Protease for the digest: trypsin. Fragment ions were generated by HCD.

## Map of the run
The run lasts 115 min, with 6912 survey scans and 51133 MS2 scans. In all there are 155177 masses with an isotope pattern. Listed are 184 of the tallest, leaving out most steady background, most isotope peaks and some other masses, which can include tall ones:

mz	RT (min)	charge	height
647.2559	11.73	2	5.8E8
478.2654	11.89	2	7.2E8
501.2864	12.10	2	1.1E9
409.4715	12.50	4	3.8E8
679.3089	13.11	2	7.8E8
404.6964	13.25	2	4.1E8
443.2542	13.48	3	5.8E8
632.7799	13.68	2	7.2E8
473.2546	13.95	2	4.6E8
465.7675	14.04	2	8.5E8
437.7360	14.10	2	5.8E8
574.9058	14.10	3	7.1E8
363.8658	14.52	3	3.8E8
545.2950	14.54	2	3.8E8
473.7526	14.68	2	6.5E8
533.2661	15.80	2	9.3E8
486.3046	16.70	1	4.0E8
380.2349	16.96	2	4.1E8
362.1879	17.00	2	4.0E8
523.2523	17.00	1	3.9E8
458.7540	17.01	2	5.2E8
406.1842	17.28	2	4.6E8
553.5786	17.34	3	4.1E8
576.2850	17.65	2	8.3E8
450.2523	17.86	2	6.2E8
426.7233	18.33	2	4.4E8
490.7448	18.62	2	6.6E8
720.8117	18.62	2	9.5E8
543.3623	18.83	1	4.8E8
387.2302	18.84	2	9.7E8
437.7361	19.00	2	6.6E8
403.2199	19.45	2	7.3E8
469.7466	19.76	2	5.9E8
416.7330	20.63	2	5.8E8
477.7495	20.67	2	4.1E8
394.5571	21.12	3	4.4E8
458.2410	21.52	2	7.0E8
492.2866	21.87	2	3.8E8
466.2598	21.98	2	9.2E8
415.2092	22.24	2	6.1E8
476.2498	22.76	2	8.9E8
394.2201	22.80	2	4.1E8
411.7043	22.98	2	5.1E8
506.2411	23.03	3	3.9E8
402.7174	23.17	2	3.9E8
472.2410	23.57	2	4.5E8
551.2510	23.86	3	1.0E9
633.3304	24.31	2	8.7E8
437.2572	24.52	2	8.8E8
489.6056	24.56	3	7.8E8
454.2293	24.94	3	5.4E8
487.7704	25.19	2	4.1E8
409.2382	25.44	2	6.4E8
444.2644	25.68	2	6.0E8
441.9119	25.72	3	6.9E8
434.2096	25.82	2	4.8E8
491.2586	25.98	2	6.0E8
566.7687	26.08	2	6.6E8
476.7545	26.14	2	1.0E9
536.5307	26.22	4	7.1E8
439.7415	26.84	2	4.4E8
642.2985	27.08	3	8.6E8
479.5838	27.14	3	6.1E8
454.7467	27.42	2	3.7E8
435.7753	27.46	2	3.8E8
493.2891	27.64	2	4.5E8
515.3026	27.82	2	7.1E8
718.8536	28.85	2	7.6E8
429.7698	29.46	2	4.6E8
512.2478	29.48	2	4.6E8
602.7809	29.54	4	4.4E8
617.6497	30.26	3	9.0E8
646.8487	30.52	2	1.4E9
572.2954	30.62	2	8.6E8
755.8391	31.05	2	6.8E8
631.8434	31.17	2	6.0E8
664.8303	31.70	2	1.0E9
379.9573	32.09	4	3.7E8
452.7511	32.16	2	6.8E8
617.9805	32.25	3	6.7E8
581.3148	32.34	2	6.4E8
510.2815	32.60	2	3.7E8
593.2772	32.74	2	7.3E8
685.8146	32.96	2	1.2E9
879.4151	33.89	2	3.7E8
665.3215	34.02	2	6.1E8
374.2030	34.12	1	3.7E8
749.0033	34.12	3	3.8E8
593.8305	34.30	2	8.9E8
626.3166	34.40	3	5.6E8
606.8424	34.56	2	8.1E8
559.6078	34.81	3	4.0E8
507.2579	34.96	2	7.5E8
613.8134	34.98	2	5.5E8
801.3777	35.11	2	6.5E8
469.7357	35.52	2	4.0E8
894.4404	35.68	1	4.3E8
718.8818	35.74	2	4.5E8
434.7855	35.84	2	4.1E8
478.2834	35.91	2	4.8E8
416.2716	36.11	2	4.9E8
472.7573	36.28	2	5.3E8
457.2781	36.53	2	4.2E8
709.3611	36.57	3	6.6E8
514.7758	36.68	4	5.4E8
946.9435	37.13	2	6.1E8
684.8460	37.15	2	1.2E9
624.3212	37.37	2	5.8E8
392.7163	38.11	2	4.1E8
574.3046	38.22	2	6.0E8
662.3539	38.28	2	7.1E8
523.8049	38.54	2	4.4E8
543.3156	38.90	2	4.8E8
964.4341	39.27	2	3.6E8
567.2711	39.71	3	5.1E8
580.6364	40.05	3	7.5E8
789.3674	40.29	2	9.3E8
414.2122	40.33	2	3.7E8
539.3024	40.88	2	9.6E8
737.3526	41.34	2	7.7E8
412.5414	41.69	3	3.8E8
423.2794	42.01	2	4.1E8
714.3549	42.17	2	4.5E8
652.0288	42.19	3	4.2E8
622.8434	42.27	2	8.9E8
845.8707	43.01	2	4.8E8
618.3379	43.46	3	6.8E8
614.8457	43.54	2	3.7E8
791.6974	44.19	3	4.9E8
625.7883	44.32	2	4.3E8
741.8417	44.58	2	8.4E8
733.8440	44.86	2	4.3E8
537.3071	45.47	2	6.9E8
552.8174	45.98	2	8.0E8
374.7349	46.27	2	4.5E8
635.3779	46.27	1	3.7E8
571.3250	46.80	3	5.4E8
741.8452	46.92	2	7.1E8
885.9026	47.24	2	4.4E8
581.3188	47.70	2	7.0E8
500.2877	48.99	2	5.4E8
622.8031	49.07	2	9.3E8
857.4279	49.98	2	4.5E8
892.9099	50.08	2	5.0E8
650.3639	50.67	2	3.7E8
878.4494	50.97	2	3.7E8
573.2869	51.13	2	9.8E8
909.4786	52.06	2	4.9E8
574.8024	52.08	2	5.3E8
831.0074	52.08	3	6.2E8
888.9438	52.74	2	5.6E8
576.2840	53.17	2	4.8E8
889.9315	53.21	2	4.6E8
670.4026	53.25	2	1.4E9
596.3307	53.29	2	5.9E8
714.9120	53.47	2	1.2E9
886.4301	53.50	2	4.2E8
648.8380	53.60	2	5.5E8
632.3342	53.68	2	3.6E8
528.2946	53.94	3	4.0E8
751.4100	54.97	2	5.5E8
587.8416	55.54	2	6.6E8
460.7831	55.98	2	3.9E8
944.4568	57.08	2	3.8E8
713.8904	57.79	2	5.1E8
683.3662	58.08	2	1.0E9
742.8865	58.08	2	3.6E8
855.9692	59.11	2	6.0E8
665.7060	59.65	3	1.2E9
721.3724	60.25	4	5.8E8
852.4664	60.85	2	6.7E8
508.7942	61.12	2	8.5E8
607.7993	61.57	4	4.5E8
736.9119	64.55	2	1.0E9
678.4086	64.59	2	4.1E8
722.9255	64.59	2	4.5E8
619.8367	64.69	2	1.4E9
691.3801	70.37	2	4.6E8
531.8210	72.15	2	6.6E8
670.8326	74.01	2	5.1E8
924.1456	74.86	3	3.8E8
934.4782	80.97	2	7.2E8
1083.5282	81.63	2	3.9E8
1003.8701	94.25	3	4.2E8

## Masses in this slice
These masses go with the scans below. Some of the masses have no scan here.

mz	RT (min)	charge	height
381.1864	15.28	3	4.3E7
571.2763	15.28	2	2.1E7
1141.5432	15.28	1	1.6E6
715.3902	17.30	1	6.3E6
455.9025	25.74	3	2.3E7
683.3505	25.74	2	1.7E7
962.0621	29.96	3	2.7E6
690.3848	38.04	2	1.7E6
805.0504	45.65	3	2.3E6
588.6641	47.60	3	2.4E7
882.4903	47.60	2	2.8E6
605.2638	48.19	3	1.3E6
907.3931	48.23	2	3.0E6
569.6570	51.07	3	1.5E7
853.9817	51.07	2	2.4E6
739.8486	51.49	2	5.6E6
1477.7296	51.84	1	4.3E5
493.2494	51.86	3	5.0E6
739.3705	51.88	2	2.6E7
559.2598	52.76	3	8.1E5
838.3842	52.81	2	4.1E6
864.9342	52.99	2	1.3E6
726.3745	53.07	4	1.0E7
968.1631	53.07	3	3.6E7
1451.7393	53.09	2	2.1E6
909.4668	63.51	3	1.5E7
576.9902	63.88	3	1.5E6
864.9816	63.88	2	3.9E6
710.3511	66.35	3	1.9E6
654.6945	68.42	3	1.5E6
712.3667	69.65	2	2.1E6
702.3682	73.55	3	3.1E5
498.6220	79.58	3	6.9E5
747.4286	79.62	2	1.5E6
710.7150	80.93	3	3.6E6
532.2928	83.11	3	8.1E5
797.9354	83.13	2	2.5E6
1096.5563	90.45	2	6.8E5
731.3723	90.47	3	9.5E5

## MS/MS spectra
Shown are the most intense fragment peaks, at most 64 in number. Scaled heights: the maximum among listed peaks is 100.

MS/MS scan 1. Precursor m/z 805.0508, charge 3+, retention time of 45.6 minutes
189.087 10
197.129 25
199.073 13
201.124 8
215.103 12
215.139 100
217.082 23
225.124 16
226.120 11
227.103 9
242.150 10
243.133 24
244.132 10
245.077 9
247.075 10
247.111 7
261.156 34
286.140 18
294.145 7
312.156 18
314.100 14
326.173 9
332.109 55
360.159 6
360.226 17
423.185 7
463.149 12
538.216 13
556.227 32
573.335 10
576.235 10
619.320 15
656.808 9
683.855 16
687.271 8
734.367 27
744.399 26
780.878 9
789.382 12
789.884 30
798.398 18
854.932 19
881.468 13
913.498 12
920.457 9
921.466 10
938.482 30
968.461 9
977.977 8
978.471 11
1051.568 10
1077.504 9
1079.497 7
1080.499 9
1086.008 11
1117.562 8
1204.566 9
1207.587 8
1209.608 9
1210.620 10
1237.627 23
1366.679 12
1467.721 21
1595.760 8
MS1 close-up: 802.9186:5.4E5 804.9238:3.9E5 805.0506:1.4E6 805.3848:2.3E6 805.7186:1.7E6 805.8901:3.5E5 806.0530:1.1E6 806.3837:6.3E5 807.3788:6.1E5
Call: ELSEDMLQTEGELGHGNGGVVNK
Est. probability: 99%
Fragment assignments:
m/z 215.139: a2
m/z 332.109: internal SED
m/z 261.156: y2
m/z 556.227: b5-H2O
m/z 789.884: y16-NH3(2+)
m/z 938.482: y10
m/z 734.367: y15(2+)
m/z 744.399: y8
m/z 243.133: b2
m/z 1237.627: y13
m/z 217.082: internal SE
m/z 1467.721: y15
m/z 854.932: y17(2+)
m/z 798.398: y16(2+)
m/z 312.156: b3-H2O
m/z 360.226: y3
m/z 225.124: b2-H2O
m/z 619.320: y13(2+)
m/z 314.100: internal SED-H2O
m/z 199.073: internal SE-H2O
m/z 881.468: y9
m/z 463.149: internal SEDM
m/z 789.382: y16-H2O(2+)
m/z 1366.679: y14
m/z 1086.008: y21(2+)
m/z 978.471: y19(2+) M+1
m/z 244.132: y2-NH3
m/z 921.466: y10-NH3
m/z 1051.568: y11
m/z 242.150: internal LQ
m/z 247.075: internal DM
m/z 189.087: internal SE-CO
m/z 573.335: y6
m/z 1077.504: y21-NH3(2+)
m/z 245.077: internal ED
m/z 920.457: y18(2+)
m/z 1595.760: y16
m/z 977.977: y19(2+)
m/z 687.271: b6-H2O
m/z 201.124: internal LS
m/z 360.159: internal DML

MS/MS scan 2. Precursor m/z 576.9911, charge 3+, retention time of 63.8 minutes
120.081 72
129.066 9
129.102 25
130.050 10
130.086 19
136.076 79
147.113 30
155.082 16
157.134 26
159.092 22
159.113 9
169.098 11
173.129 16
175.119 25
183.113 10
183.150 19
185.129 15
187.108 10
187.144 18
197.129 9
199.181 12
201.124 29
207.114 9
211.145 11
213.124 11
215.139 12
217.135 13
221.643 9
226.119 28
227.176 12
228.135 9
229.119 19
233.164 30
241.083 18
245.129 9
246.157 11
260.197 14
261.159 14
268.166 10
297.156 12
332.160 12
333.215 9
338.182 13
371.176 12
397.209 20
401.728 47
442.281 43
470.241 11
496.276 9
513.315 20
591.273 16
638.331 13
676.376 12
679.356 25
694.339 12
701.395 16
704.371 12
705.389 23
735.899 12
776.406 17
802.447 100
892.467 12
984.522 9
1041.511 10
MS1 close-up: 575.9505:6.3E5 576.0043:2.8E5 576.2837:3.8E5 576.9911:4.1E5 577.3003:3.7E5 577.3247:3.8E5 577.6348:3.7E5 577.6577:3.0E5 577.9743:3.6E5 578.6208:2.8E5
Call: IDVSVAGVSVPGAPFSVK
Est. probability: 90%
Fragment assignments:
m/z 802.447: y8
m/z 120.081: immonium F
m/z 401.728: y8(2+)
m/z 147.113: y1
m/z 201.124: a2
m/z 226.119: internal PGA
m/z 129.102: y1-H2O
m/z 705.389: y7
m/z 397.209: b4-H2O
m/z 229.119: b2
m/z 130.086: y1-NH3
m/z 701.395: y15(2+)
m/z 332.160: internal PFS
m/z 470.241: internal PGAPF
m/z 496.276: b5-H2O
m/z 333.215: y3
m/z 228.135: internal VAG

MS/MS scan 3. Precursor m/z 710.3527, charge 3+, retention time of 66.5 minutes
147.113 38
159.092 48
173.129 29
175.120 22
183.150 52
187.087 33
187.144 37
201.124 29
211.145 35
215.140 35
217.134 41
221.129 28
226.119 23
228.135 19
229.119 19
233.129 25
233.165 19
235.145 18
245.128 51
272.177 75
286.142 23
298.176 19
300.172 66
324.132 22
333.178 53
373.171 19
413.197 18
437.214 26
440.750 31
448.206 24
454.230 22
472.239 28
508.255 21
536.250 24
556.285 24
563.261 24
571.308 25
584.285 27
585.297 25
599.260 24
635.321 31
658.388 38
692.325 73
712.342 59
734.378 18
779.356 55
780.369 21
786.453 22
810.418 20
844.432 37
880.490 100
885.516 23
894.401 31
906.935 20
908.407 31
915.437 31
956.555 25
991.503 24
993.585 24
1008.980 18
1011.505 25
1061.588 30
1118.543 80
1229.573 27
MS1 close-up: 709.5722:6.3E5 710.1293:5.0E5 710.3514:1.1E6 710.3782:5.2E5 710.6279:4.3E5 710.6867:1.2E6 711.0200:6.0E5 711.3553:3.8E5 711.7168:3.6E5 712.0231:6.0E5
Call: LWLGEHFQPLESPFDGEK
Est. probability: 90%
Fragment assignments:
m/z 1118.543: y10
m/z 272.177: a2
m/z 692.325: y6
m/z 300.172: b2
m/z 779.356: y7
m/z 333.178: y3
m/z 159.092: immonium W
m/z 147.113: y1
m/z 915.437: y16(2+)
m/z 908.407: y8
m/z 1229.573: y11-NH3
m/z 437.214: internal LGEH
m/z 1011.505: b8
m/z 448.206: y4
m/z 324.132: internal GEH
m/z 906.935: y16-NH3(2+)
m/z 413.197: internal HFQ

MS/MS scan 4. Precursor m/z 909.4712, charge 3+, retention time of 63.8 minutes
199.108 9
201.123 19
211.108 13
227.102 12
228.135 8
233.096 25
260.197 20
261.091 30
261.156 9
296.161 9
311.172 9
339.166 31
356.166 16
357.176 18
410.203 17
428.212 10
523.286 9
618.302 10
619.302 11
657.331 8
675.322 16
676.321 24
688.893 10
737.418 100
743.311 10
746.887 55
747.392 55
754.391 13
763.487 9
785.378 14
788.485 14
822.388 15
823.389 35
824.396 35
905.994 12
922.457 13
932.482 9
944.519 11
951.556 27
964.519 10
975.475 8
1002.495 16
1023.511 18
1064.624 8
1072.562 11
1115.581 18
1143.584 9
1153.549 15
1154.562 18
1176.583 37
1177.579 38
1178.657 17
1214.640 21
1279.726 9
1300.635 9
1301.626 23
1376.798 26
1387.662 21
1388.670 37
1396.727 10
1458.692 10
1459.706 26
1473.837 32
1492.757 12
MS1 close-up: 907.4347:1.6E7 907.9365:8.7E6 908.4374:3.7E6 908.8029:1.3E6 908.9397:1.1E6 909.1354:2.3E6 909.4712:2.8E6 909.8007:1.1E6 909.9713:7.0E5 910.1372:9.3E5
Call: EMIANNSLYNTPPTGGIYTTNLVLK at M+2
Est. probability: 60%
Other contenders: EMIANN(deam)SLYNTPPTGGIYTTNLVLK at M+1, probability 10%; EMIAN(deam)NSLYNTPPTGGIYTTNLVLK at M+1, probability 10%; EMIANNSLYN(deam)TPPTGGIYTTNLVLK at M+1, probability 5%
Fragment assignments (best match):
m/z 737.418: y14(2+)
m/z 1473.837: y14
m/z 261.091: b2
m/z 951.556: y8
m/z 1376.798: y13
m/z 233.096: a2
m/z 260.197: y2
m/z 1178.657: y11
m/z 410.203: internal NTPP
m/z 356.166: b3-H2O
m/z 788.485: y7
m/z 688.893: y13(2+)
m/z 743.311: b7-NH3
m/z 523.286: internal PPTGGI
m/z 296.161: internal TPP
m/z 1279.726: y12
m/z 1064.624: y9
m/z 228.135: internal GGI

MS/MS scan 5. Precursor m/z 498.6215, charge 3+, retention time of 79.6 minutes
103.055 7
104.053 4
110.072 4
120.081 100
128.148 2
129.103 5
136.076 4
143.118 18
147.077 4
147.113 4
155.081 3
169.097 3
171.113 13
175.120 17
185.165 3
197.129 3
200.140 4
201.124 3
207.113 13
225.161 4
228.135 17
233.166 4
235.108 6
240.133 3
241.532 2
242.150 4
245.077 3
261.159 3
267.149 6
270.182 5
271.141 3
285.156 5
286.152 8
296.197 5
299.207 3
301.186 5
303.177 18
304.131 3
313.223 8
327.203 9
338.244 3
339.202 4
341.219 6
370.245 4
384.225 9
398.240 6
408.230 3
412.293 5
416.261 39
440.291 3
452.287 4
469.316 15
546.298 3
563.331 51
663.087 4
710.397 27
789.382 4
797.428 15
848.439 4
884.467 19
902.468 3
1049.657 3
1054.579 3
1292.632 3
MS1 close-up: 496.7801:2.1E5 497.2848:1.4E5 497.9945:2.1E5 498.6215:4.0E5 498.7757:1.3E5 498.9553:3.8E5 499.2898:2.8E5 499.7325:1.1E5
Call: LGGIVGLSSFFLQR
Est. probability: 99%
Fragment assignments:
m/z 120.081: immonium F
m/z 563.331: y4
m/z 416.261: y3
m/z 710.397: y5
m/z 884.467: y7
m/z 143.118: a2
m/z 303.177: y2
m/z 228.135: b3
m/z 175.120: y1
m/z 797.428: y6
m/z 171.113: b2
m/z 207.113: internal SF-CO
m/z 327.203: internal GGIV
m/z 313.223: a4
m/z 286.152: y2-NH3
m/z 235.108: internal SF
m/z 341.219: b4
m/z 270.182: internal GIV
m/z 412.293: a5
m/z 242.150: internal LQ
m/z 233.166: internal FL-CO
m/z 200.140: a3
m/z 201.124: internal LS
m/z 261.159: internal FL
m/z 1054.579: y9
m/z 546.298: y4-NH3
m/z 440.291: b5
m/z 408.230: internal FFL

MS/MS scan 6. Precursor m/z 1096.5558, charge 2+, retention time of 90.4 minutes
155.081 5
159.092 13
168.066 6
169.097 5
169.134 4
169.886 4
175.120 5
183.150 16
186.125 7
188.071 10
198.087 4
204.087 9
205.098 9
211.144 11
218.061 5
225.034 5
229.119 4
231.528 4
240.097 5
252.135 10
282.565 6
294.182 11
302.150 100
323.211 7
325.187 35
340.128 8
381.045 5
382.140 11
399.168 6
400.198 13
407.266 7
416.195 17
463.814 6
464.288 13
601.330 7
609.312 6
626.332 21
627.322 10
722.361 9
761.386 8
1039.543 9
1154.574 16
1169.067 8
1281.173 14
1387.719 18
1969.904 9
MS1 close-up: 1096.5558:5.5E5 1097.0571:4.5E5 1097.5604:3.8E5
Call: GPPVLAEDFLDINGQPINPW
Est. probability: 90%
Fragment assignments:
m/z 302.150: y2
m/z 325.187: internal PIN
m/z 626.332: y5
m/z 416.195: y3
m/z 183.150: internal PI-CO
m/z 1154.574: b11
m/z 464.288: b5
m/z 159.092: immonium W
m/z 294.182: internal PPV
m/z 211.144: internal PI
m/z 252.135: b3
m/z 1039.543: b10
m/z 205.098: y1
m/z 761.386: b8-H2O
m/z 407.266: internal PPVL
m/z 609.312: y5-NH3
m/z 399.168: y3-NH3
m/z 155.081: b2
m/z 229.119: internal LD

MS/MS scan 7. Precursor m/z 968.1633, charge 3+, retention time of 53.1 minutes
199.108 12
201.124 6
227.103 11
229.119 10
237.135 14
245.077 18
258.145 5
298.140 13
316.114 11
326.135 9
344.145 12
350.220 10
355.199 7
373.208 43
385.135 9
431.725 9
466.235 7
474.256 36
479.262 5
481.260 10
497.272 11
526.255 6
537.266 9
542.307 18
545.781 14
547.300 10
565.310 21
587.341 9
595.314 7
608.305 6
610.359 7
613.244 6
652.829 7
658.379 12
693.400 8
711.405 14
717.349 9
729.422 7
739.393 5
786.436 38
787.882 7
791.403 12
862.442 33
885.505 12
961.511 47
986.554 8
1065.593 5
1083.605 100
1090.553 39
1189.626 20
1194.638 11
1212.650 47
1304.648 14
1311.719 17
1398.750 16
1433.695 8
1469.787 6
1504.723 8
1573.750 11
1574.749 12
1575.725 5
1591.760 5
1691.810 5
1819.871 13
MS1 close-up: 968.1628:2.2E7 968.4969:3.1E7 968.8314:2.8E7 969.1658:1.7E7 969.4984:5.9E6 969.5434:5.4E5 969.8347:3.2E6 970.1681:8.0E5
Call: VHLNTPEAVEVDEASVEPTVGAAITPEK
Est. probability: 99%
Fragment assignments:
m/z 1083.605: y11
m/z 961.511: b9
m/z 1212.650: y12
m/z 373.208: y3
m/z 1090.553: b10
m/z 786.436: y8
m/z 474.256: y4
m/z 862.442: b8
m/z 565.310: b5
m/z 1189.626: b11
m/z 542.307: y11(2+)
m/z 245.077: internal DE
m/z 1311.719: y13
m/z 1398.750: y14
m/z 711.405: y7-H2O
m/z 545.781: b10(2+)
m/z 237.135: b2
m/z 1304.648: b12
m/z 1819.871: b17
m/z 298.140: internal PEA
m/z 658.379: y6
m/z 1574.749: b15-NH3
m/z 791.403: b7
m/z 344.145: internal EVD
m/z 199.108: internal TP
m/z 885.505: y9
m/z 497.272: internal PTVGAA
m/z 316.114: internal DEA
m/z 1573.750: b15-H2O
m/z 227.103: internal PE
m/z 1194.638: y12-H2O
m/z 350.220: b3
m/z 229.119: y4-NH3(2+)
m/z 547.300: b5-H2O
m/z 481.260: b9(2+)
m/z 326.135: internal EVD-H2O
m/z 537.266: b10-NH3(2+)
m/z 587.341: y5
m/z 717.349: b13(2+)
m/z 431.725: b8(2+)
m/z 1504.723: b14
m/z 1433.695: b13
m/z 986.554: y10
m/z 652.829: b12(2+)
m/z 595.314: b11(2+)
m/z 729.422: y7
m/z 355.199: y3-H2O
m/z 201.124: internal TV
m/z 1469.787: y15
m/z 526.255: internal PEAVE
m/z 258.145: y2-H2O
m/z 1591.760: b15
m/z 1065.593: y11-H2O

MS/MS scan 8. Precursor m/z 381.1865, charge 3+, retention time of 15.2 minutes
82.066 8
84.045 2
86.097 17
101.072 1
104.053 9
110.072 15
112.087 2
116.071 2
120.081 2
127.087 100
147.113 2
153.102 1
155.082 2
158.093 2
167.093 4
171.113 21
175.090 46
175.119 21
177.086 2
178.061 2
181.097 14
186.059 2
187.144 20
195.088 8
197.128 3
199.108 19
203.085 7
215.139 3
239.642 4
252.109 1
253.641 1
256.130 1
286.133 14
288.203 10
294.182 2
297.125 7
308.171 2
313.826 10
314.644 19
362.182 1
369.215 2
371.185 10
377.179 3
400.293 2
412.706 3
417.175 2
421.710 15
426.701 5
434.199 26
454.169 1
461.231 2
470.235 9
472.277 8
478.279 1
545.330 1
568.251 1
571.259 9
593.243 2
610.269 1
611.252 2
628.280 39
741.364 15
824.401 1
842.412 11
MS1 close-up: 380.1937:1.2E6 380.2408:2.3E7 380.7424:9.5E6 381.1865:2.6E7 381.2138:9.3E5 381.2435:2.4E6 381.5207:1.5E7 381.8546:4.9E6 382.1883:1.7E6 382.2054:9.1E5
Call: AMPTIGHGSDR
Est. probability: 99%
Fragment assignments:
m/z 175.090: a2
m/z 628.280: y6
m/z 434.199: y4
m/z 175.119: y1
m/z 171.113: internal IG
m/z 187.144: internal TI-CO
m/z 314.644: y6(2+)
m/z 199.108: internal PT
m/z 86.097: immonium L/I
m/z 110.072: immonium H
m/z 741.364: y7
m/z 421.710: y8(2+)
m/z 286.133: y5(2+)
m/z 181.097: internal PT-H2O
m/z 842.412: y8
m/z 313.826: y9(3+)
m/z 371.185: y7(2+)
m/z 104.053: immonium M
m/z 470.235: y9(2+)
m/z 571.259: y5
m/z 195.088: internal GH
m/z 203.085: b2
m/z 426.701: b9(2+)
m/z 167.093: internal GH-CO
m/z 377.179: y3
m/z 215.139: internal TI
m/z 197.128: internal TI-H2O
m/z 412.706: y8-H2O(2+)
m/z 112.087: immonium R-NH3
m/z 461.231: y9-H2O(2+)
m/z 417.175: y4-NH3
m/z 308.171: internal IGH
m/z 611.252: y6-NH3
m/z 158.093: y1-NH3
m/z 369.215: internal PTIG
m/z 252.109: internal GHG
m/z 362.182: y7-H2O(2+)
m/z 824.401: y8-H2O
m/z 610.269: y6-H2O

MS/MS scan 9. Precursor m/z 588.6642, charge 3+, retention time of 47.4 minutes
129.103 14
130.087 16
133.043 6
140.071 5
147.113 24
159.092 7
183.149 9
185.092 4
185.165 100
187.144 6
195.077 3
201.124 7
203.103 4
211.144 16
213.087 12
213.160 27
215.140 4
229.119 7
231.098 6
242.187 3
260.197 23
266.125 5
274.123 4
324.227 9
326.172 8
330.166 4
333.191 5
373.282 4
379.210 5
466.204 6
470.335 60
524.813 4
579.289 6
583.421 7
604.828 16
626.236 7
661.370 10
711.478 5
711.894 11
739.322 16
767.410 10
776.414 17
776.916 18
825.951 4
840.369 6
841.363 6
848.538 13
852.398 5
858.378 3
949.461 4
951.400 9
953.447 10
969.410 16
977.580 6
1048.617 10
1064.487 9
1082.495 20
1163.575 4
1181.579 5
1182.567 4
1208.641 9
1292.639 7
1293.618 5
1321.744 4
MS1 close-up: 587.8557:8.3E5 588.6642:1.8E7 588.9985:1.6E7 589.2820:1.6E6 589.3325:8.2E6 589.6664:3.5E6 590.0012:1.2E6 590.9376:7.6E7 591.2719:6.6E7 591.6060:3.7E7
Call: LVETLC(cam)AEHQIPLIK
Est. probability: 99%
Fragment assignments:
m/z 185.165: a2
m/z 470.335: y4
m/z 213.160: b2
m/z 147.113: y1
m/z 260.197: y2
m/z 776.916: y13(2+) M+1
m/z 776.414: y13(2+)
m/z 130.087: y1-NH3
m/z 211.144: internal IP
m/z 604.828: y10(2+)
m/z 129.103: y1-H2O
m/z 848.538: y7
m/z 213.087: internal ET-H2O
m/z 711.894: y12(2+)
m/z 767.410: y13-H2O(2+)
m/z 661.370: y11(2+)
m/z 1048.617: y9
m/z 1208.641: y10
m/z 324.227: internal IPL
m/z 183.149: internal IP-CO
m/z 229.119: internal VE
m/z 583.421: y5
m/z 201.124: internal VE-CO
m/z 133.043: immonium C(cam)
m/z 187.144: y3(2+)
m/z 977.580: y8
m/z 231.098: internal ET
m/z 466.204: internal AEHQ
m/z 711.478: y6
m/z 379.210: internal HQI
m/z 266.125: internal HQ
m/z 373.282: y3
m/z 825.951: y14(2+)
m/z 203.103: internal ET-CO
m/z 524.813: y9(2+)
m/z 215.140: internal TL
m/z 274.123: internal LC(cam)
m/z 330.166: internal VET
m/z 242.187: y2-H2O

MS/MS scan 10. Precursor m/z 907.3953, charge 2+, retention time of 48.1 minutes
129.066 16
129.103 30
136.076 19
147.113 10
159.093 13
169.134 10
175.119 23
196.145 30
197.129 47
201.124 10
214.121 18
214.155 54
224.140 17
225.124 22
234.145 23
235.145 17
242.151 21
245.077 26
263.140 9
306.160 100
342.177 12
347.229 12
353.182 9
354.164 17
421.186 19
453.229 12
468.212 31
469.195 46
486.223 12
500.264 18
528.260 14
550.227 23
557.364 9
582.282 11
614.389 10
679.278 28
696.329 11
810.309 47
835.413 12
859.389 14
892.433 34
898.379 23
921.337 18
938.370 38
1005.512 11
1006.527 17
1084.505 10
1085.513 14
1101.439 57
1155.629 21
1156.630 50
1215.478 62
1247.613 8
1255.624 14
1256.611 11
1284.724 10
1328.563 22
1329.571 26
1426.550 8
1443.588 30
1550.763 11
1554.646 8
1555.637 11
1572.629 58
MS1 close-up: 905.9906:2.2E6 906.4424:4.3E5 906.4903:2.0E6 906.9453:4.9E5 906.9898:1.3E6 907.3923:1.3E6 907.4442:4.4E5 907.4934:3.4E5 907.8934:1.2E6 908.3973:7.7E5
Call: QIEDLNYQMEEDMR
Est. probability: 99%
Fragment assignments:
m/z 306.160: y2
m/z 1215.478: y9
m/z 1572.629: y12
m/z 1101.439: y8
m/z 214.155: a2
m/z 810.309: y6
m/z 469.195: b4-NH3
m/z 938.370: y7
m/z 468.212: b4-H2O
m/z 1443.588: y11
m/z 679.278: y5
m/z 245.077: internal ED
m/z 1329.571: y10 M+1
m/z 898.379: parent-H2O(2+)
m/z 550.227: y4
m/z 175.119: y1
m/z 225.124: b2-NH3
m/z 1328.563: y10
m/z 242.151: b2
m/z 421.186: y3
m/z 136.076: immonium Y
m/z 921.337: y7-NH3
m/z 354.164: b3-NH3
m/z 224.140: b2-H2O
m/z 859.389: b7-NH3
m/z 486.223: b4
m/z 582.282: b5-NH3
m/z 353.182: b3-H2O
m/z 1426.550: y11-NH3
Looks chimeric with: VNAGWKPDTDIGPLISK (2+, m/z 905.99): y1 147.113, b2 214.121, y2 234.145, b4 342.177, y3 347.229, b5 528.260, y5 557.364, y6 614.389, b10 1084.505, y11 1155.629

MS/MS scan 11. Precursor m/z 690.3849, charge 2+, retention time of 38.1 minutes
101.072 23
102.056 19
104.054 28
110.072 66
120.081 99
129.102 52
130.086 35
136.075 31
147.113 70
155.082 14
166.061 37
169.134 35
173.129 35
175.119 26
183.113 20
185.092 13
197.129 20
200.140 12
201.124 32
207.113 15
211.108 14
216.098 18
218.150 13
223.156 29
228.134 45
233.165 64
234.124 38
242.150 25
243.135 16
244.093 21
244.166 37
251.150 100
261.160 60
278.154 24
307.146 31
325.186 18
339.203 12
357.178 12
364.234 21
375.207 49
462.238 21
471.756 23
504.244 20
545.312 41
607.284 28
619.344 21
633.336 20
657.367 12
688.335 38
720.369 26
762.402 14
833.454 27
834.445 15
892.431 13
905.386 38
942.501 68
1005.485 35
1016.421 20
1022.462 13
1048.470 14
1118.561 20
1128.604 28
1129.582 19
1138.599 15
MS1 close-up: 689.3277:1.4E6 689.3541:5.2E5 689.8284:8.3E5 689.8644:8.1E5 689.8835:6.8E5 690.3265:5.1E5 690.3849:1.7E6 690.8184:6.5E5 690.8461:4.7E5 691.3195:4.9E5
Call: LHLEQVNPGLMK at M+1
Est. probability: 99%
Fragment assignments:
m/z 251.150: b2
m/z 147.113: y1
m/z 110.072: immonium H
m/z 129.102: y1-H2O
m/z 545.312: y5
m/z 130.086: y1-NH3
m/z 223.156: a2
m/z 104.054: immonium M
m/z 1128.604: y10
m/z 278.154: y2
m/z 101.072: immonium Q
m/z 364.234: b3
m/z 633.336: y11(2+)
m/z 102.056: immonium E
m/z 834.445: b7
m/z 357.178: internal EQV

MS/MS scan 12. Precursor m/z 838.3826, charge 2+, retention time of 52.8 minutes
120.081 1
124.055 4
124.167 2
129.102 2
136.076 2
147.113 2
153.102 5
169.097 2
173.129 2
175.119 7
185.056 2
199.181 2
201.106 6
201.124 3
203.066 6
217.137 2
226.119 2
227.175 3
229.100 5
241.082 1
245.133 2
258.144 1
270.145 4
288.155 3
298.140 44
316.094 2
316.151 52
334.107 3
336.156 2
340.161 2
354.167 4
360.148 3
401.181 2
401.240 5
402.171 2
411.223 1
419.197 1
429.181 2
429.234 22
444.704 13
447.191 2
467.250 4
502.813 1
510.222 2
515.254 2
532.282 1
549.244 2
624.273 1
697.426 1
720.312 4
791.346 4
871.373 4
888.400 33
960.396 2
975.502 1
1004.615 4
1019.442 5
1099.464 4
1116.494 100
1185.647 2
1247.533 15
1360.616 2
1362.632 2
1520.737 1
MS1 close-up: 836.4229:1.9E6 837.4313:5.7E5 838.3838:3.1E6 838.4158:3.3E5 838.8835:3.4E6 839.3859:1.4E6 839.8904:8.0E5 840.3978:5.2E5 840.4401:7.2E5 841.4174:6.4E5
Call: DSLLMPMPAGNMNER
Est. probability: 99%
Fragment assignments:
m/z 1116.494: y10
m/z 316.151: b3
m/z 298.140: b3-H2O
m/z 888.400: y8
m/z 429.234: b4
m/z 1247.533: y11
m/z 444.704: y8(2+)
m/z 175.119: y1
m/z 201.106: internal MP-CO
m/z 203.066: b2
m/z 229.100: internal MP
m/z 1019.442: y9
m/z 401.240: a4
m/z 871.373: y8-NH3
m/z 791.346: y7
m/z 720.312: y6
m/z 1099.464: y10-NH3
m/z 288.155: a3
m/z 201.124: internal SL
m/z 227.175: internal LL
m/z 226.119: internal PAG
m/z 217.137: internal LM-CO
m/z 401.181: y3-NH3
m/z 549.244: y4
m/z 185.056: b2-H2O
m/z 199.181: internal LL-CO
m/z 340.161: internal PAGN
m/z 173.129: internal SL-CO
m/z 245.133: internal LM
m/z 169.097: internal PA
m/z 510.222: y9(2+)
m/z 1360.616: y12
m/z 624.273: y11(2+)
m/z 411.223: b4-H2O

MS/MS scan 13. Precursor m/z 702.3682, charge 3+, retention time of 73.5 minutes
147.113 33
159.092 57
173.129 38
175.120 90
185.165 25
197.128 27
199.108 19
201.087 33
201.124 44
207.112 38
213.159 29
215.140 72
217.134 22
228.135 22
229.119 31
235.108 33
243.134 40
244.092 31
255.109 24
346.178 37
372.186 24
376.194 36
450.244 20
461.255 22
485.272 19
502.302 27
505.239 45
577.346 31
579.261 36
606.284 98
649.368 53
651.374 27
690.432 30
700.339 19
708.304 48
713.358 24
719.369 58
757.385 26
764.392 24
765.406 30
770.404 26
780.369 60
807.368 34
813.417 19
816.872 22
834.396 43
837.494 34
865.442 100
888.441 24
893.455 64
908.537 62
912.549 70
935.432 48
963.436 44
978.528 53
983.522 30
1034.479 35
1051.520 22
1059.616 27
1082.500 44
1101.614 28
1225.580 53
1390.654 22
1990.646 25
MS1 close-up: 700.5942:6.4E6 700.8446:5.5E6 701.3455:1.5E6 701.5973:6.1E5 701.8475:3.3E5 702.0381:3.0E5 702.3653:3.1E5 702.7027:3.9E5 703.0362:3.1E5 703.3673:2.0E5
Call: QVIHVLFAYAEDLTESNR
Est. probability: 90%
Fragment assignments:
m/z 865.442: b15(2+)
m/z 606.284: y5
m/z 175.120: y1
m/z 908.537: b8
m/z 719.369: y6
m/z 505.239: y4
m/z 963.436: y8
m/z 834.396: y7
m/z 376.194: y3
m/z 1034.479: y9
m/z 837.494: b7
m/z 577.346: b5
m/z 690.432: b6
m/z 461.255: b4-NH3
m/z 228.135: b2

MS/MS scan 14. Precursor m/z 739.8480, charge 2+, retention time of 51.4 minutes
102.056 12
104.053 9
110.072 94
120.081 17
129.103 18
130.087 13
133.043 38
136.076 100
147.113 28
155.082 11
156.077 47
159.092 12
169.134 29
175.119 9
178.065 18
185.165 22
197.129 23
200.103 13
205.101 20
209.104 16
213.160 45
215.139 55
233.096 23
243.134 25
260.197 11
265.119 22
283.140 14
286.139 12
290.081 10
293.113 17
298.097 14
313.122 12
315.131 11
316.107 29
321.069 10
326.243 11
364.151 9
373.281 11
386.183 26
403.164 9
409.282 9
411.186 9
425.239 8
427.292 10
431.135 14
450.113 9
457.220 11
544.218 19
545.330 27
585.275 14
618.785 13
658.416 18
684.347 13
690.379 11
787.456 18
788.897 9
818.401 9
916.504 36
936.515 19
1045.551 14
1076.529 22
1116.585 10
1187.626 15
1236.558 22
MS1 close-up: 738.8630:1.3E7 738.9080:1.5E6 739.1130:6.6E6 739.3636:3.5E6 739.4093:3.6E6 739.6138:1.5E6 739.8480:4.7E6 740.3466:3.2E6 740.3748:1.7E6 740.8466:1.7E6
Call: LEC(cam)C(cam)EELGDLIK
Est. probability: 99%
Fragment assignments:
m/z 215.139: a2
m/z 133.043: immonium C(cam)
m/z 916.504: y8
m/z 147.113: y1
m/z 545.330: y5
m/z 243.134: b2
m/z 1076.529: y9
m/z 1236.558: y10
m/z 787.456: y7
m/z 658.416: y6
m/z 129.103: y1-H2O
m/z 130.087: y1-NH3
m/z 618.785: y10(2+)
m/z 286.139: internal LGD
m/z 102.056: immonium E
m/z 260.197: y2
m/z 373.281: y3
m/z 403.164: b3
m/z 450.113: internal EC(cam)C(cam)

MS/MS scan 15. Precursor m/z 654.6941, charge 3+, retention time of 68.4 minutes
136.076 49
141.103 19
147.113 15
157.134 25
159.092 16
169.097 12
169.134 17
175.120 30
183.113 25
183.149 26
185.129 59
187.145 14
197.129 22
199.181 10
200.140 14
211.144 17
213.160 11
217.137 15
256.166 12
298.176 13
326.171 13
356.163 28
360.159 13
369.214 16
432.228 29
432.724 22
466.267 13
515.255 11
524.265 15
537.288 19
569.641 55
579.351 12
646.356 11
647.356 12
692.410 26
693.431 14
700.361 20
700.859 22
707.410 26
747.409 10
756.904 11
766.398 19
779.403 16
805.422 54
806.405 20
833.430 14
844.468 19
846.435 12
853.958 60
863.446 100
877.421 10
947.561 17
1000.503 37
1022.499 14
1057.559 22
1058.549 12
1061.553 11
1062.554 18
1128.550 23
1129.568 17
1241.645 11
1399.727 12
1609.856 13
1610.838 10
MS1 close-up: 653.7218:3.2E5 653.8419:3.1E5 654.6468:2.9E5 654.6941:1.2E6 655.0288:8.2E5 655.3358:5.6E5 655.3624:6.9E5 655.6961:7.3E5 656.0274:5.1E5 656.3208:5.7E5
Call: IAAPPLSAIQHPLEMFAR
Est. probability: 99%
Fragment assignments:
m/z 863.446: y7
m/z 853.958: y15(2+)
m/z 185.129: b2
m/z 569.641: y15(3+)
m/z 805.422: y14(2+)
m/z 1000.503: y8
m/z 175.120: y1
m/z 432.228: y7(2+)
m/z 157.134: a2
m/z 1128.550: y9
m/z 700.859: y12(2+) M+1
m/z 700.361: y12(2+)
m/z 766.398: y6
m/z 369.214: internal PLSA
m/z 524.265: y4
m/z 1609.856: y14
m/z 466.267: internal PPLSA
m/z 298.176: internal PLS
m/z 579.351: internal PPLSAI
m/z 256.166: b3
m/z 1399.727: y12
m/z 756.904: y13(2+)
m/z 1241.645: y10

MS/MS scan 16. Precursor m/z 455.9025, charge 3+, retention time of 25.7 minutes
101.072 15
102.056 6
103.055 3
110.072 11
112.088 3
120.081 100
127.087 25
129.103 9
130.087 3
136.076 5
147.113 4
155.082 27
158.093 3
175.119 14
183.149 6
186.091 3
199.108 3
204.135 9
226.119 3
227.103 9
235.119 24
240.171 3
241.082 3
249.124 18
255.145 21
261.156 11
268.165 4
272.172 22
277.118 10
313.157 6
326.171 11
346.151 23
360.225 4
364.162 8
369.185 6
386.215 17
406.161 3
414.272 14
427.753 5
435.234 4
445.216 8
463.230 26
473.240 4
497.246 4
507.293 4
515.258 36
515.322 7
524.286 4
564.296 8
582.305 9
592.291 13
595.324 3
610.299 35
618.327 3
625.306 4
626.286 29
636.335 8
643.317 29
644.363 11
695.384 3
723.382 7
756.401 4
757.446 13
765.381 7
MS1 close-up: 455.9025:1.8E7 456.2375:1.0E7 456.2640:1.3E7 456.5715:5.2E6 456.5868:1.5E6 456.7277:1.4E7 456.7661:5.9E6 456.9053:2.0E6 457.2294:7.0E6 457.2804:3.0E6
Call: HPEVFLQENPR
Est. probability: 99%
Fragment assignments:
m/z 120.081: immonium F
m/z 515.258: y4
m/z 610.299: b5
m/z 643.317: y5
m/z 626.286: y5-NH3
m/z 463.230: b4
m/z 235.119: b2
m/z 346.151: b3-H2O
m/z 272.172: y2
m/z 255.145: y2-NH3
m/z 386.215: y3
m/z 101.072: immonium Q
m/z 175.119: y1
m/z 592.291: b5-H2O
m/z 110.072: immonium H
m/z 326.171: internal PEV
m/z 227.103: internal PE
m/z 582.305: a5
m/z 364.162: b3
m/z 445.216: b4-H2O
m/z 723.382: b6
m/z 369.185: y3-NH3
m/z 313.157: y5-H2O(2+)
m/z 102.056: immonium E
m/z 435.234: a4
m/z 497.246: y4-H2O
m/z 756.401: y6
m/z 473.240: internal PEVF
m/z 625.306: y5-H2O
m/z 695.384: a6
m/z 158.093: y1-NH3
m/z 112.088: immonium R-NH3
m/z 199.108: internal PE-CO
Looks chimeric with: GPLETPIGK (2+, m/z 456.26): y1 147.113, b2 155.082, y2 204.135, b3 268.165, y4 414.272, y5 515.322, y6 644.363, y7 757.446

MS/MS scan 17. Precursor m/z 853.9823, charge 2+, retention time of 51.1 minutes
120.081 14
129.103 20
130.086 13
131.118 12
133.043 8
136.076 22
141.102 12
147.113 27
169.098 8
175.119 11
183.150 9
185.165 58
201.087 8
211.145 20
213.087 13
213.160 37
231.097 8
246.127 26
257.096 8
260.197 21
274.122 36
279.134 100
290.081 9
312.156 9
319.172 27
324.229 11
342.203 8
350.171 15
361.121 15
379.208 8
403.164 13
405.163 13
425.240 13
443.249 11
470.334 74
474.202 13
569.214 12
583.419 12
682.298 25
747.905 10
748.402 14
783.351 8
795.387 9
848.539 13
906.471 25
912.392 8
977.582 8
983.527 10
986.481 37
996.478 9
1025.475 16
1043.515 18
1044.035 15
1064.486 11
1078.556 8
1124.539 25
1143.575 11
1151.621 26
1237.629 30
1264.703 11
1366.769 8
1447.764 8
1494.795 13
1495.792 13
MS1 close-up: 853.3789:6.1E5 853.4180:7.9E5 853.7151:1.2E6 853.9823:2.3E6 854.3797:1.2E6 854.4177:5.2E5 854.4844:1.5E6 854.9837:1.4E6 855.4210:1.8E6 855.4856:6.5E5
Compared with scan 9, this peptide measures about 57.02 Da lighter. Shared peaks include scan 9's b2, y1, y2, y4, y5, y7 and y8. Moved by the same mass, divided by the ion's charge: that scan's y10 to 1151.621, y13(2+) to 747.905.
Call: LVETLCAEHQIPLIK
Est. probability: 99%
Fragment assignments:
m/z 470.334: y4
m/z 185.165: a2
m/z 213.160: b2
m/z 1237.629: b11
m/z 147.113: y1
m/z 1151.621: y10
m/z 1124.539: b10
m/z 260.197: y2
m/z 129.103: y1-H2O
m/z 748.402: y13(2+) M+1
m/z 1495.792: y13 M+1
m/z 848.539: y7
m/z 425.240: b4-H2O
m/z 130.086: y1-NH3
m/z 1494.795: y13
m/z 583.419: y5
m/z 324.229: internal IPL
m/z 443.249: b4
m/z 1264.703: y11
m/z 747.905: y13(2+)
m/z 996.478: b9
m/z 1447.764: b13
m/z 379.208: internal HQI
m/z 342.203: b3
m/z 977.582: y8

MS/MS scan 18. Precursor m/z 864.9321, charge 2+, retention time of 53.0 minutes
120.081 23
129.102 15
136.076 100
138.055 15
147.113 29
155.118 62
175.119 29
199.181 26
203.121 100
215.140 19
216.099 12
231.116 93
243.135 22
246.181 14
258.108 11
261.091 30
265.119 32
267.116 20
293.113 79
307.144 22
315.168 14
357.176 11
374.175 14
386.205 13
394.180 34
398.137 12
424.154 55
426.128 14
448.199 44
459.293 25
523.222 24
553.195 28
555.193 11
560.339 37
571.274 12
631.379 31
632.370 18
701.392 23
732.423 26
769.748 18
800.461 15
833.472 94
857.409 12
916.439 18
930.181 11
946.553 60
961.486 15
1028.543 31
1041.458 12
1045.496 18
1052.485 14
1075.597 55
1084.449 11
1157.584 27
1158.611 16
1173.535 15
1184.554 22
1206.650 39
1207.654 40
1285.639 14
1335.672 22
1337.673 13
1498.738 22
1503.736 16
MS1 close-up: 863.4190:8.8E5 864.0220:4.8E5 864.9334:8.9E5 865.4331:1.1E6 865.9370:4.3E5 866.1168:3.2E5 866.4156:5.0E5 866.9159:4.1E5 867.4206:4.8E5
Call: VMYEMEITTATNVVK
Est. probability: 99%
Fragment assignments:
m/z 203.121: a2
m/z 136.076: immonium Y
m/z 833.472: y8
m/z 231.116: b2
m/z 293.113: internal YE
m/z 946.553: y9
m/z 1075.597: y10
m/z 424.154: internal MYE
m/z 1207.654: y11 M+1
m/z 1206.650: y11
m/z 560.339: y5
m/z 394.180: b3
m/z 265.119: internal YE-CO
m/z 631.379: y6
m/z 261.091: internal EM
m/z 147.113: y1
m/z 553.195: internal YEME
m/z 732.423: y7
m/z 459.293: y4
m/z 523.222: b4
m/z 1335.672: y12
m/z 1498.738: y13
m/z 243.135: internal EI
m/z 215.140: internal IT
m/z 129.102: y1-H2O
m/z 374.175: internal MEI
m/z 246.181: y2
m/z 315.168: internal TNV
m/z 386.205: internal ATNV
m/z 216.099: internal TN
m/z 555.193: internal MYEM

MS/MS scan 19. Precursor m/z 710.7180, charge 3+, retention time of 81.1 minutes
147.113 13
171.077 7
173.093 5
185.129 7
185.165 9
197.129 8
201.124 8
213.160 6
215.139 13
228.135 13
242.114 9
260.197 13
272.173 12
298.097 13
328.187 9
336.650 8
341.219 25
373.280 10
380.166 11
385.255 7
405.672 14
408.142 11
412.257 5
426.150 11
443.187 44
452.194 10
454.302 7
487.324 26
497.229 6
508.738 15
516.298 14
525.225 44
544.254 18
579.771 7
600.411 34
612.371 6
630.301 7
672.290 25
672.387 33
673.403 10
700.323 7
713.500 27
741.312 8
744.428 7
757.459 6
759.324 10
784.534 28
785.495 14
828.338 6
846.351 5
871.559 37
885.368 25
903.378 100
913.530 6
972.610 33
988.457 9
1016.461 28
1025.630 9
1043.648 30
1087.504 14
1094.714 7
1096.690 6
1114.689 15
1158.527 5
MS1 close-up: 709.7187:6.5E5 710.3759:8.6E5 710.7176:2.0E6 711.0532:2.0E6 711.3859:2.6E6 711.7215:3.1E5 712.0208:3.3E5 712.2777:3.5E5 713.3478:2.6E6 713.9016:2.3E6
Call: HC(cam)QVFSSGLAATSAIINLLK
Est. probability: 99%
Fragment assignments:
m/z 903.378: b8
m/z 443.187: b8-H2O(2+)
m/z 525.225: b4
m/z 871.559: y8
m/z 600.411: y5
m/z 972.610: y9
m/z 1043.648: y10
m/z 1016.461: b9
m/z 784.534: y7
m/z 713.500: y6
m/z 487.324: y4
m/z 341.219: internal IIN
m/z 672.290: b5
m/z 885.368: b8-H2O
m/z 544.254: b10(2+)
m/z 508.738: b9(2+)
m/z 1114.689: y11
m/z 1087.504: b10
m/z 228.135: internal QV
m/z 147.113: y1
m/z 298.097: b2
m/z 260.197: y2
m/z 408.142: b3-H2O
m/z 380.166: b6(2+)
m/z 426.150: b3
m/z 759.324: b6
m/z 452.194: b8(2+)
m/z 373.280: y3
m/z 1025.630: y10-H2O
m/z 336.650: b5(2+)
m/z 741.312: b6-H2O
m/z 579.771: b11(2+)
m/z 185.129: internal LA
m/z 454.302: internal IINL
m/z 630.301: b12(2+)
m/z 700.323: b14-H2O(2+)
m/z 1096.690: y11-H2O
m/z 497.229: a4
m/z 828.338: b7-H2O
m/z 173.093: internal AT
m/z 1158.527: b11
m/z 412.257: internal AIIN
m/z 846.351: b7
Looks chimeric with: LVDIENEFQQQLGVMIPR (3+, m/z 710.38): b2 213.160, y2 272.173, b3 328.187, y3 385.255, y4 516.298, y6 672.387, y8 913.530

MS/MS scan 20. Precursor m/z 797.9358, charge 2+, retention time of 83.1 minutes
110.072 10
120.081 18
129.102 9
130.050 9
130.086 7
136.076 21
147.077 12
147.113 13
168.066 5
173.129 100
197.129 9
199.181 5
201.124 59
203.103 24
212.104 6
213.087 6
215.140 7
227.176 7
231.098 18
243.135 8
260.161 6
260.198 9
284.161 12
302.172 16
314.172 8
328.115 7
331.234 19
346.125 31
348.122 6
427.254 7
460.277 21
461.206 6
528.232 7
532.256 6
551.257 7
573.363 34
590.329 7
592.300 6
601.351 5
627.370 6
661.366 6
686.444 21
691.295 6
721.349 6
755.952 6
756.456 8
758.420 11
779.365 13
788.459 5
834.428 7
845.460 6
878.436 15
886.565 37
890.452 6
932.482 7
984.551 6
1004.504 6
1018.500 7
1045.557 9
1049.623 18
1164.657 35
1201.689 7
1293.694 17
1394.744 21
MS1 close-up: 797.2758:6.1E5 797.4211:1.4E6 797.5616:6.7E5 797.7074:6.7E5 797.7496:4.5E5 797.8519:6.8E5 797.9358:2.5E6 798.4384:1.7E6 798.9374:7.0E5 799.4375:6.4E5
Call: SLTEDYSLILEALK
Est. probability: 99%
Fragment assignments:
m/z 173.129: a2
m/z 201.124: b2
m/z 886.565: y8
m/z 1164.657: y10
m/z 573.363: y5
m/z 346.125: internal TED
m/z 203.103: internal TE-CO
m/z 1394.744: y12
m/z 460.277: y4
m/z 686.444: y6
m/z 136.076: immonium Y
m/z 331.234: y3
m/z 1049.623: y9
m/z 231.098: internal TE
m/z 1293.694: y11
m/z 302.172: b3
m/z 147.113: y1
m/z 284.161: b3-H2O
m/z 260.198: y2
m/z 129.102: y1-H2O
m/z 197.129: internal LT-H2O
m/z 314.172: internal LEA
m/z 243.135: internal LE
m/z 227.176: internal LI
m/z 130.086: y1-NH3
m/z 328.115: internal TED-H2O
m/z 427.254: internal ILEA
m/z 215.140: internal LT
m/z 528.232: b5-H2O
m/z 1004.504: b9-H2O
m/z 213.087: internal TE-H2O
m/z 691.295: b6-H2O
m/z 199.181: internal LI-CO

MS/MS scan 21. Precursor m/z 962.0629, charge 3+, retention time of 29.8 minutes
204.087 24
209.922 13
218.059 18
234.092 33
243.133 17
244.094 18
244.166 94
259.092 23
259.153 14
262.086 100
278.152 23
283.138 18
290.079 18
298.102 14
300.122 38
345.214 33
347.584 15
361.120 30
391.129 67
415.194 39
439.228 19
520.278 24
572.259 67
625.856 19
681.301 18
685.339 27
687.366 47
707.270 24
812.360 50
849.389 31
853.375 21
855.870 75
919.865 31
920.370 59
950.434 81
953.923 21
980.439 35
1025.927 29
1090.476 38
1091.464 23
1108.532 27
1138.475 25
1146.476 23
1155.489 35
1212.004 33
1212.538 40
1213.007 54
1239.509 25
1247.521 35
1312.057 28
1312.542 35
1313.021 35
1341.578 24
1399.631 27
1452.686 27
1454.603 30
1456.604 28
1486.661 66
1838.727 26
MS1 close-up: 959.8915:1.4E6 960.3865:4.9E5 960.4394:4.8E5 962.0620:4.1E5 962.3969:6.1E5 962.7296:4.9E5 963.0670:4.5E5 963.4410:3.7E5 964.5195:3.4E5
Call: TC(cam)EANEELVSC(cam)HNTC(cam)EPQC(cam)GYTPK
Est. probability: 99%
Fragment assignments:
m/z 262.086: b2
m/z 244.166: y2
m/z 950.434: y8
m/z 391.129: b3
m/z 920.370: y15(2+) M+1
m/z 1090.476: y18(2+)
m/z 1247.521: y21(2+)
m/z 1212.004: y20(2+)
m/z 234.092: a2
m/z 345.214: y3
m/z 919.865: y15(2+)
m/z 361.120: internal C(cam)EA
m/z 1454.603: y12
m/z 1025.927: y17(2+)
m/z 1312.057: y22(2+)
m/z 1838.727: y15
m/z 1239.509: y10
m/z 707.270: b12-NH3(2+)
m/z 1146.476: y19-NH3(2+)
m/z 853.375: y7

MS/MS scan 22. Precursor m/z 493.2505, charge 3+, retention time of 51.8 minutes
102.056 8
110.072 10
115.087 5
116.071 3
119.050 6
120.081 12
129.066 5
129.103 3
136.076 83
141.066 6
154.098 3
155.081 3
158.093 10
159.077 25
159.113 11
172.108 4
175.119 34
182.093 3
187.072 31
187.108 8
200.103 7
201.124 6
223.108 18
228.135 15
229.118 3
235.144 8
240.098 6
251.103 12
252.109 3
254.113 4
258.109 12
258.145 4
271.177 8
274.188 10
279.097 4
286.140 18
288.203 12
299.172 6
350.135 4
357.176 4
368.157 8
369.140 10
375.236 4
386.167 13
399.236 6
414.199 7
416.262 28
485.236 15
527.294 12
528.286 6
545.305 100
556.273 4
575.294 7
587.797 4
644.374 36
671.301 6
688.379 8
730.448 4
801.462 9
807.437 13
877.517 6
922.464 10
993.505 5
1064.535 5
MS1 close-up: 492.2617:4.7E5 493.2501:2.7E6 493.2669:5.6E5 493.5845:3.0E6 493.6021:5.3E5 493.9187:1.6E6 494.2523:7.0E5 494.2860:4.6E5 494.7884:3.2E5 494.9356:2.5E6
Call: DAVQAADYVEQLR
Est. probability: 99%
Fragment assignments:
m/z 545.305: y4
m/z 136.076: immonium Y
m/z 644.374: y5
m/z 175.119: y1
m/z 187.072: b2
m/z 416.262: y3
m/z 159.077: a2
m/z 286.140: b3
m/z 485.236: b5
m/z 228.135: internal VQ
m/z 386.167: internal QAAD
m/z 807.437: y6
m/z 527.294: y4-H2O
m/z 258.109: internal EQ
m/z 251.103: internal DY-CO
m/z 288.203: y2
m/z 922.464: y7
m/z 158.093: y1-NH3
m/z 102.056: immonium E
m/z 271.177: y2-NH3
m/z 414.199: b4
m/z 200.103: internal QA
m/z 201.124: internal VE-CO
m/z 240.098: internal EQ-H2O
m/z 399.236: y3-NH3
m/z 671.301: b7
m/z 299.172: internal AVQ
m/z 993.505: y8
m/z 1064.535: y9
m/z 587.797: y10-H2O(2+)
m/z 258.145: a3
m/z 556.273: b6
m/z 172.108: internal QA-CO
m/z 357.176: internal VEQ
m/z 279.097: internal DY
m/z 350.135: internal ADY
m/z 229.118: internal VE

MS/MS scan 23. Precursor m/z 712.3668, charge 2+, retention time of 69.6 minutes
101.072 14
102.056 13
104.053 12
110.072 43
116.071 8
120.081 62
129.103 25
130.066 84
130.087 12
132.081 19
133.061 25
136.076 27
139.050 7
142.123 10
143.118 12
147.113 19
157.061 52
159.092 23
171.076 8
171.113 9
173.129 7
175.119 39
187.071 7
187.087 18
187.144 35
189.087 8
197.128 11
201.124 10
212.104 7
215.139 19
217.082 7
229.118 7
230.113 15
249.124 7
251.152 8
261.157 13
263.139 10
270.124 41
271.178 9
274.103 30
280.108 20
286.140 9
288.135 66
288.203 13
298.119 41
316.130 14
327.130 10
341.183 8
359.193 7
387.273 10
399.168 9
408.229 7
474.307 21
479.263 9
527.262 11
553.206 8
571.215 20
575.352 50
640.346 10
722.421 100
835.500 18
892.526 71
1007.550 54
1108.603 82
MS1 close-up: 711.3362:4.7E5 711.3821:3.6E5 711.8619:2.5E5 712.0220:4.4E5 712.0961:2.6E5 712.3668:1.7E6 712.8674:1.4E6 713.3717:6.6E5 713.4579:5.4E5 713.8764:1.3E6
Call: EWTDGLFTSVIR
Est. probability: 99%
Fragment assignments:
m/z 722.421: y6
m/z 1108.603: y10
m/z 892.526: y8
m/z 288.135: a2
m/z 120.081: immonium F
m/z 1007.550: y9
m/z 575.352: y5
m/z 298.119: b2-H2O
m/z 175.119: y1
m/z 274.103: internal TDG
m/z 159.092: immonium W
m/z 474.307: y4
m/z 571.215: b5-H2O
m/z 835.500: y7
m/z 316.130: b2
m/z 102.056: a1
m/z 288.203: y2
m/z 143.118: internal GL-CO
m/z 387.273: y3
m/z 399.168: b3-H2O
m/z 271.178: y2-NH3
m/z 286.140: internal DGL
m/z 171.113: internal GL
m/z 171.076: internal TS-H2O
m/z 189.087: internal TS
m/z 217.082: internal TD
m/z 249.124: internal FT

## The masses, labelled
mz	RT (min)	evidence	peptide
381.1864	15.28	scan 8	AMPTIGHGSDR
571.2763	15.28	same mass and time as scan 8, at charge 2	AMPTIGHGSDR
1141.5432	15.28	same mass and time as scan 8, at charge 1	AMPTIGHGSDR
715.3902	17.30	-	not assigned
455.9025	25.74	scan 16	HPEVFLQENPR
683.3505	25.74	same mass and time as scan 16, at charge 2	HPEVFLQENPR
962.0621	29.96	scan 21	TC(cam)EANEELVSC(cam)HNTC(cam)EPQC(cam)GYTPK
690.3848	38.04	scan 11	LHLEQVNPGLMK at M+1
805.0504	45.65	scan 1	ELSEDMLQTEGELGHGNGGVVNK
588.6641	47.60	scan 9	LVETLC(cam)AEHQIPLIK
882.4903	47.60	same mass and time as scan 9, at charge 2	LVETLC(cam)AEHQIPLIK
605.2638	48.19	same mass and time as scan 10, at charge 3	QIEDLNYQMEEDMR
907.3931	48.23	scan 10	QIEDLNYQMEEDMR
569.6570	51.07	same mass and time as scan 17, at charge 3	LVETLCAEHQIPLIK
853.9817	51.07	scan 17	LVETLCAEHQIPLIK
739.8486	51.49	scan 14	LEC(cam)C(cam)EELGDLIK
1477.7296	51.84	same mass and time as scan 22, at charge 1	DAVQAADYVEQLR
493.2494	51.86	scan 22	DAVQAADYVEQLR
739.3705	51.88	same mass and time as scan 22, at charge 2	DAVQAADYVEQLR
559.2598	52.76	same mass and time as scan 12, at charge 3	DSLLMPMPAGNMNER
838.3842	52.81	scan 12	DSLLMPMPAGNMNER
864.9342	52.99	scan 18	VMYEMEITTATNVVK
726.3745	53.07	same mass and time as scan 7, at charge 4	VHLNTPEAVEVDEASVEPTVGAAITPEK
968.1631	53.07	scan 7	VHLNTPEAVEVDEASVEPTVGAAITPEK
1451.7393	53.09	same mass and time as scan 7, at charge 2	VHLNTPEAVEVDEASVEPTVGAAITPEK
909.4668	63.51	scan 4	EMIANNSLYNTPPTGGIYTTNLVLK at M+2 (uncertain)
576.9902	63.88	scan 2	IDVSVAGVSVPGAPFSVK
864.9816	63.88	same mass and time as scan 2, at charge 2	IDVSVAGVSVPGAPFSVK
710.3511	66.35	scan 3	LWLGEHFQPLESPFDGEK
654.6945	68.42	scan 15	IAAPPLSAIQHPLEMFAR
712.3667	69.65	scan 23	EWTDGLFTSVIR
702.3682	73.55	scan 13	QVIHVLFAYAEDLTESNR
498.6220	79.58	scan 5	LGGIVGLSSFFLQR
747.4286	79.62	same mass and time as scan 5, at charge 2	LGGIVGLSSFFLQR
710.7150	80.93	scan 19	HC(cam)QVFSSGLAATSAIINLLK
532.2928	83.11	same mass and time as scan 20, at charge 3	SLTEDYSLILEALK
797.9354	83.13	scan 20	SLTEDYSLILEALK
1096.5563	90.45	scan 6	GPPVLAEDFLDINGQPINPW
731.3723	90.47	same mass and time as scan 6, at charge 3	GPPVLAEDFLDINGQPINPW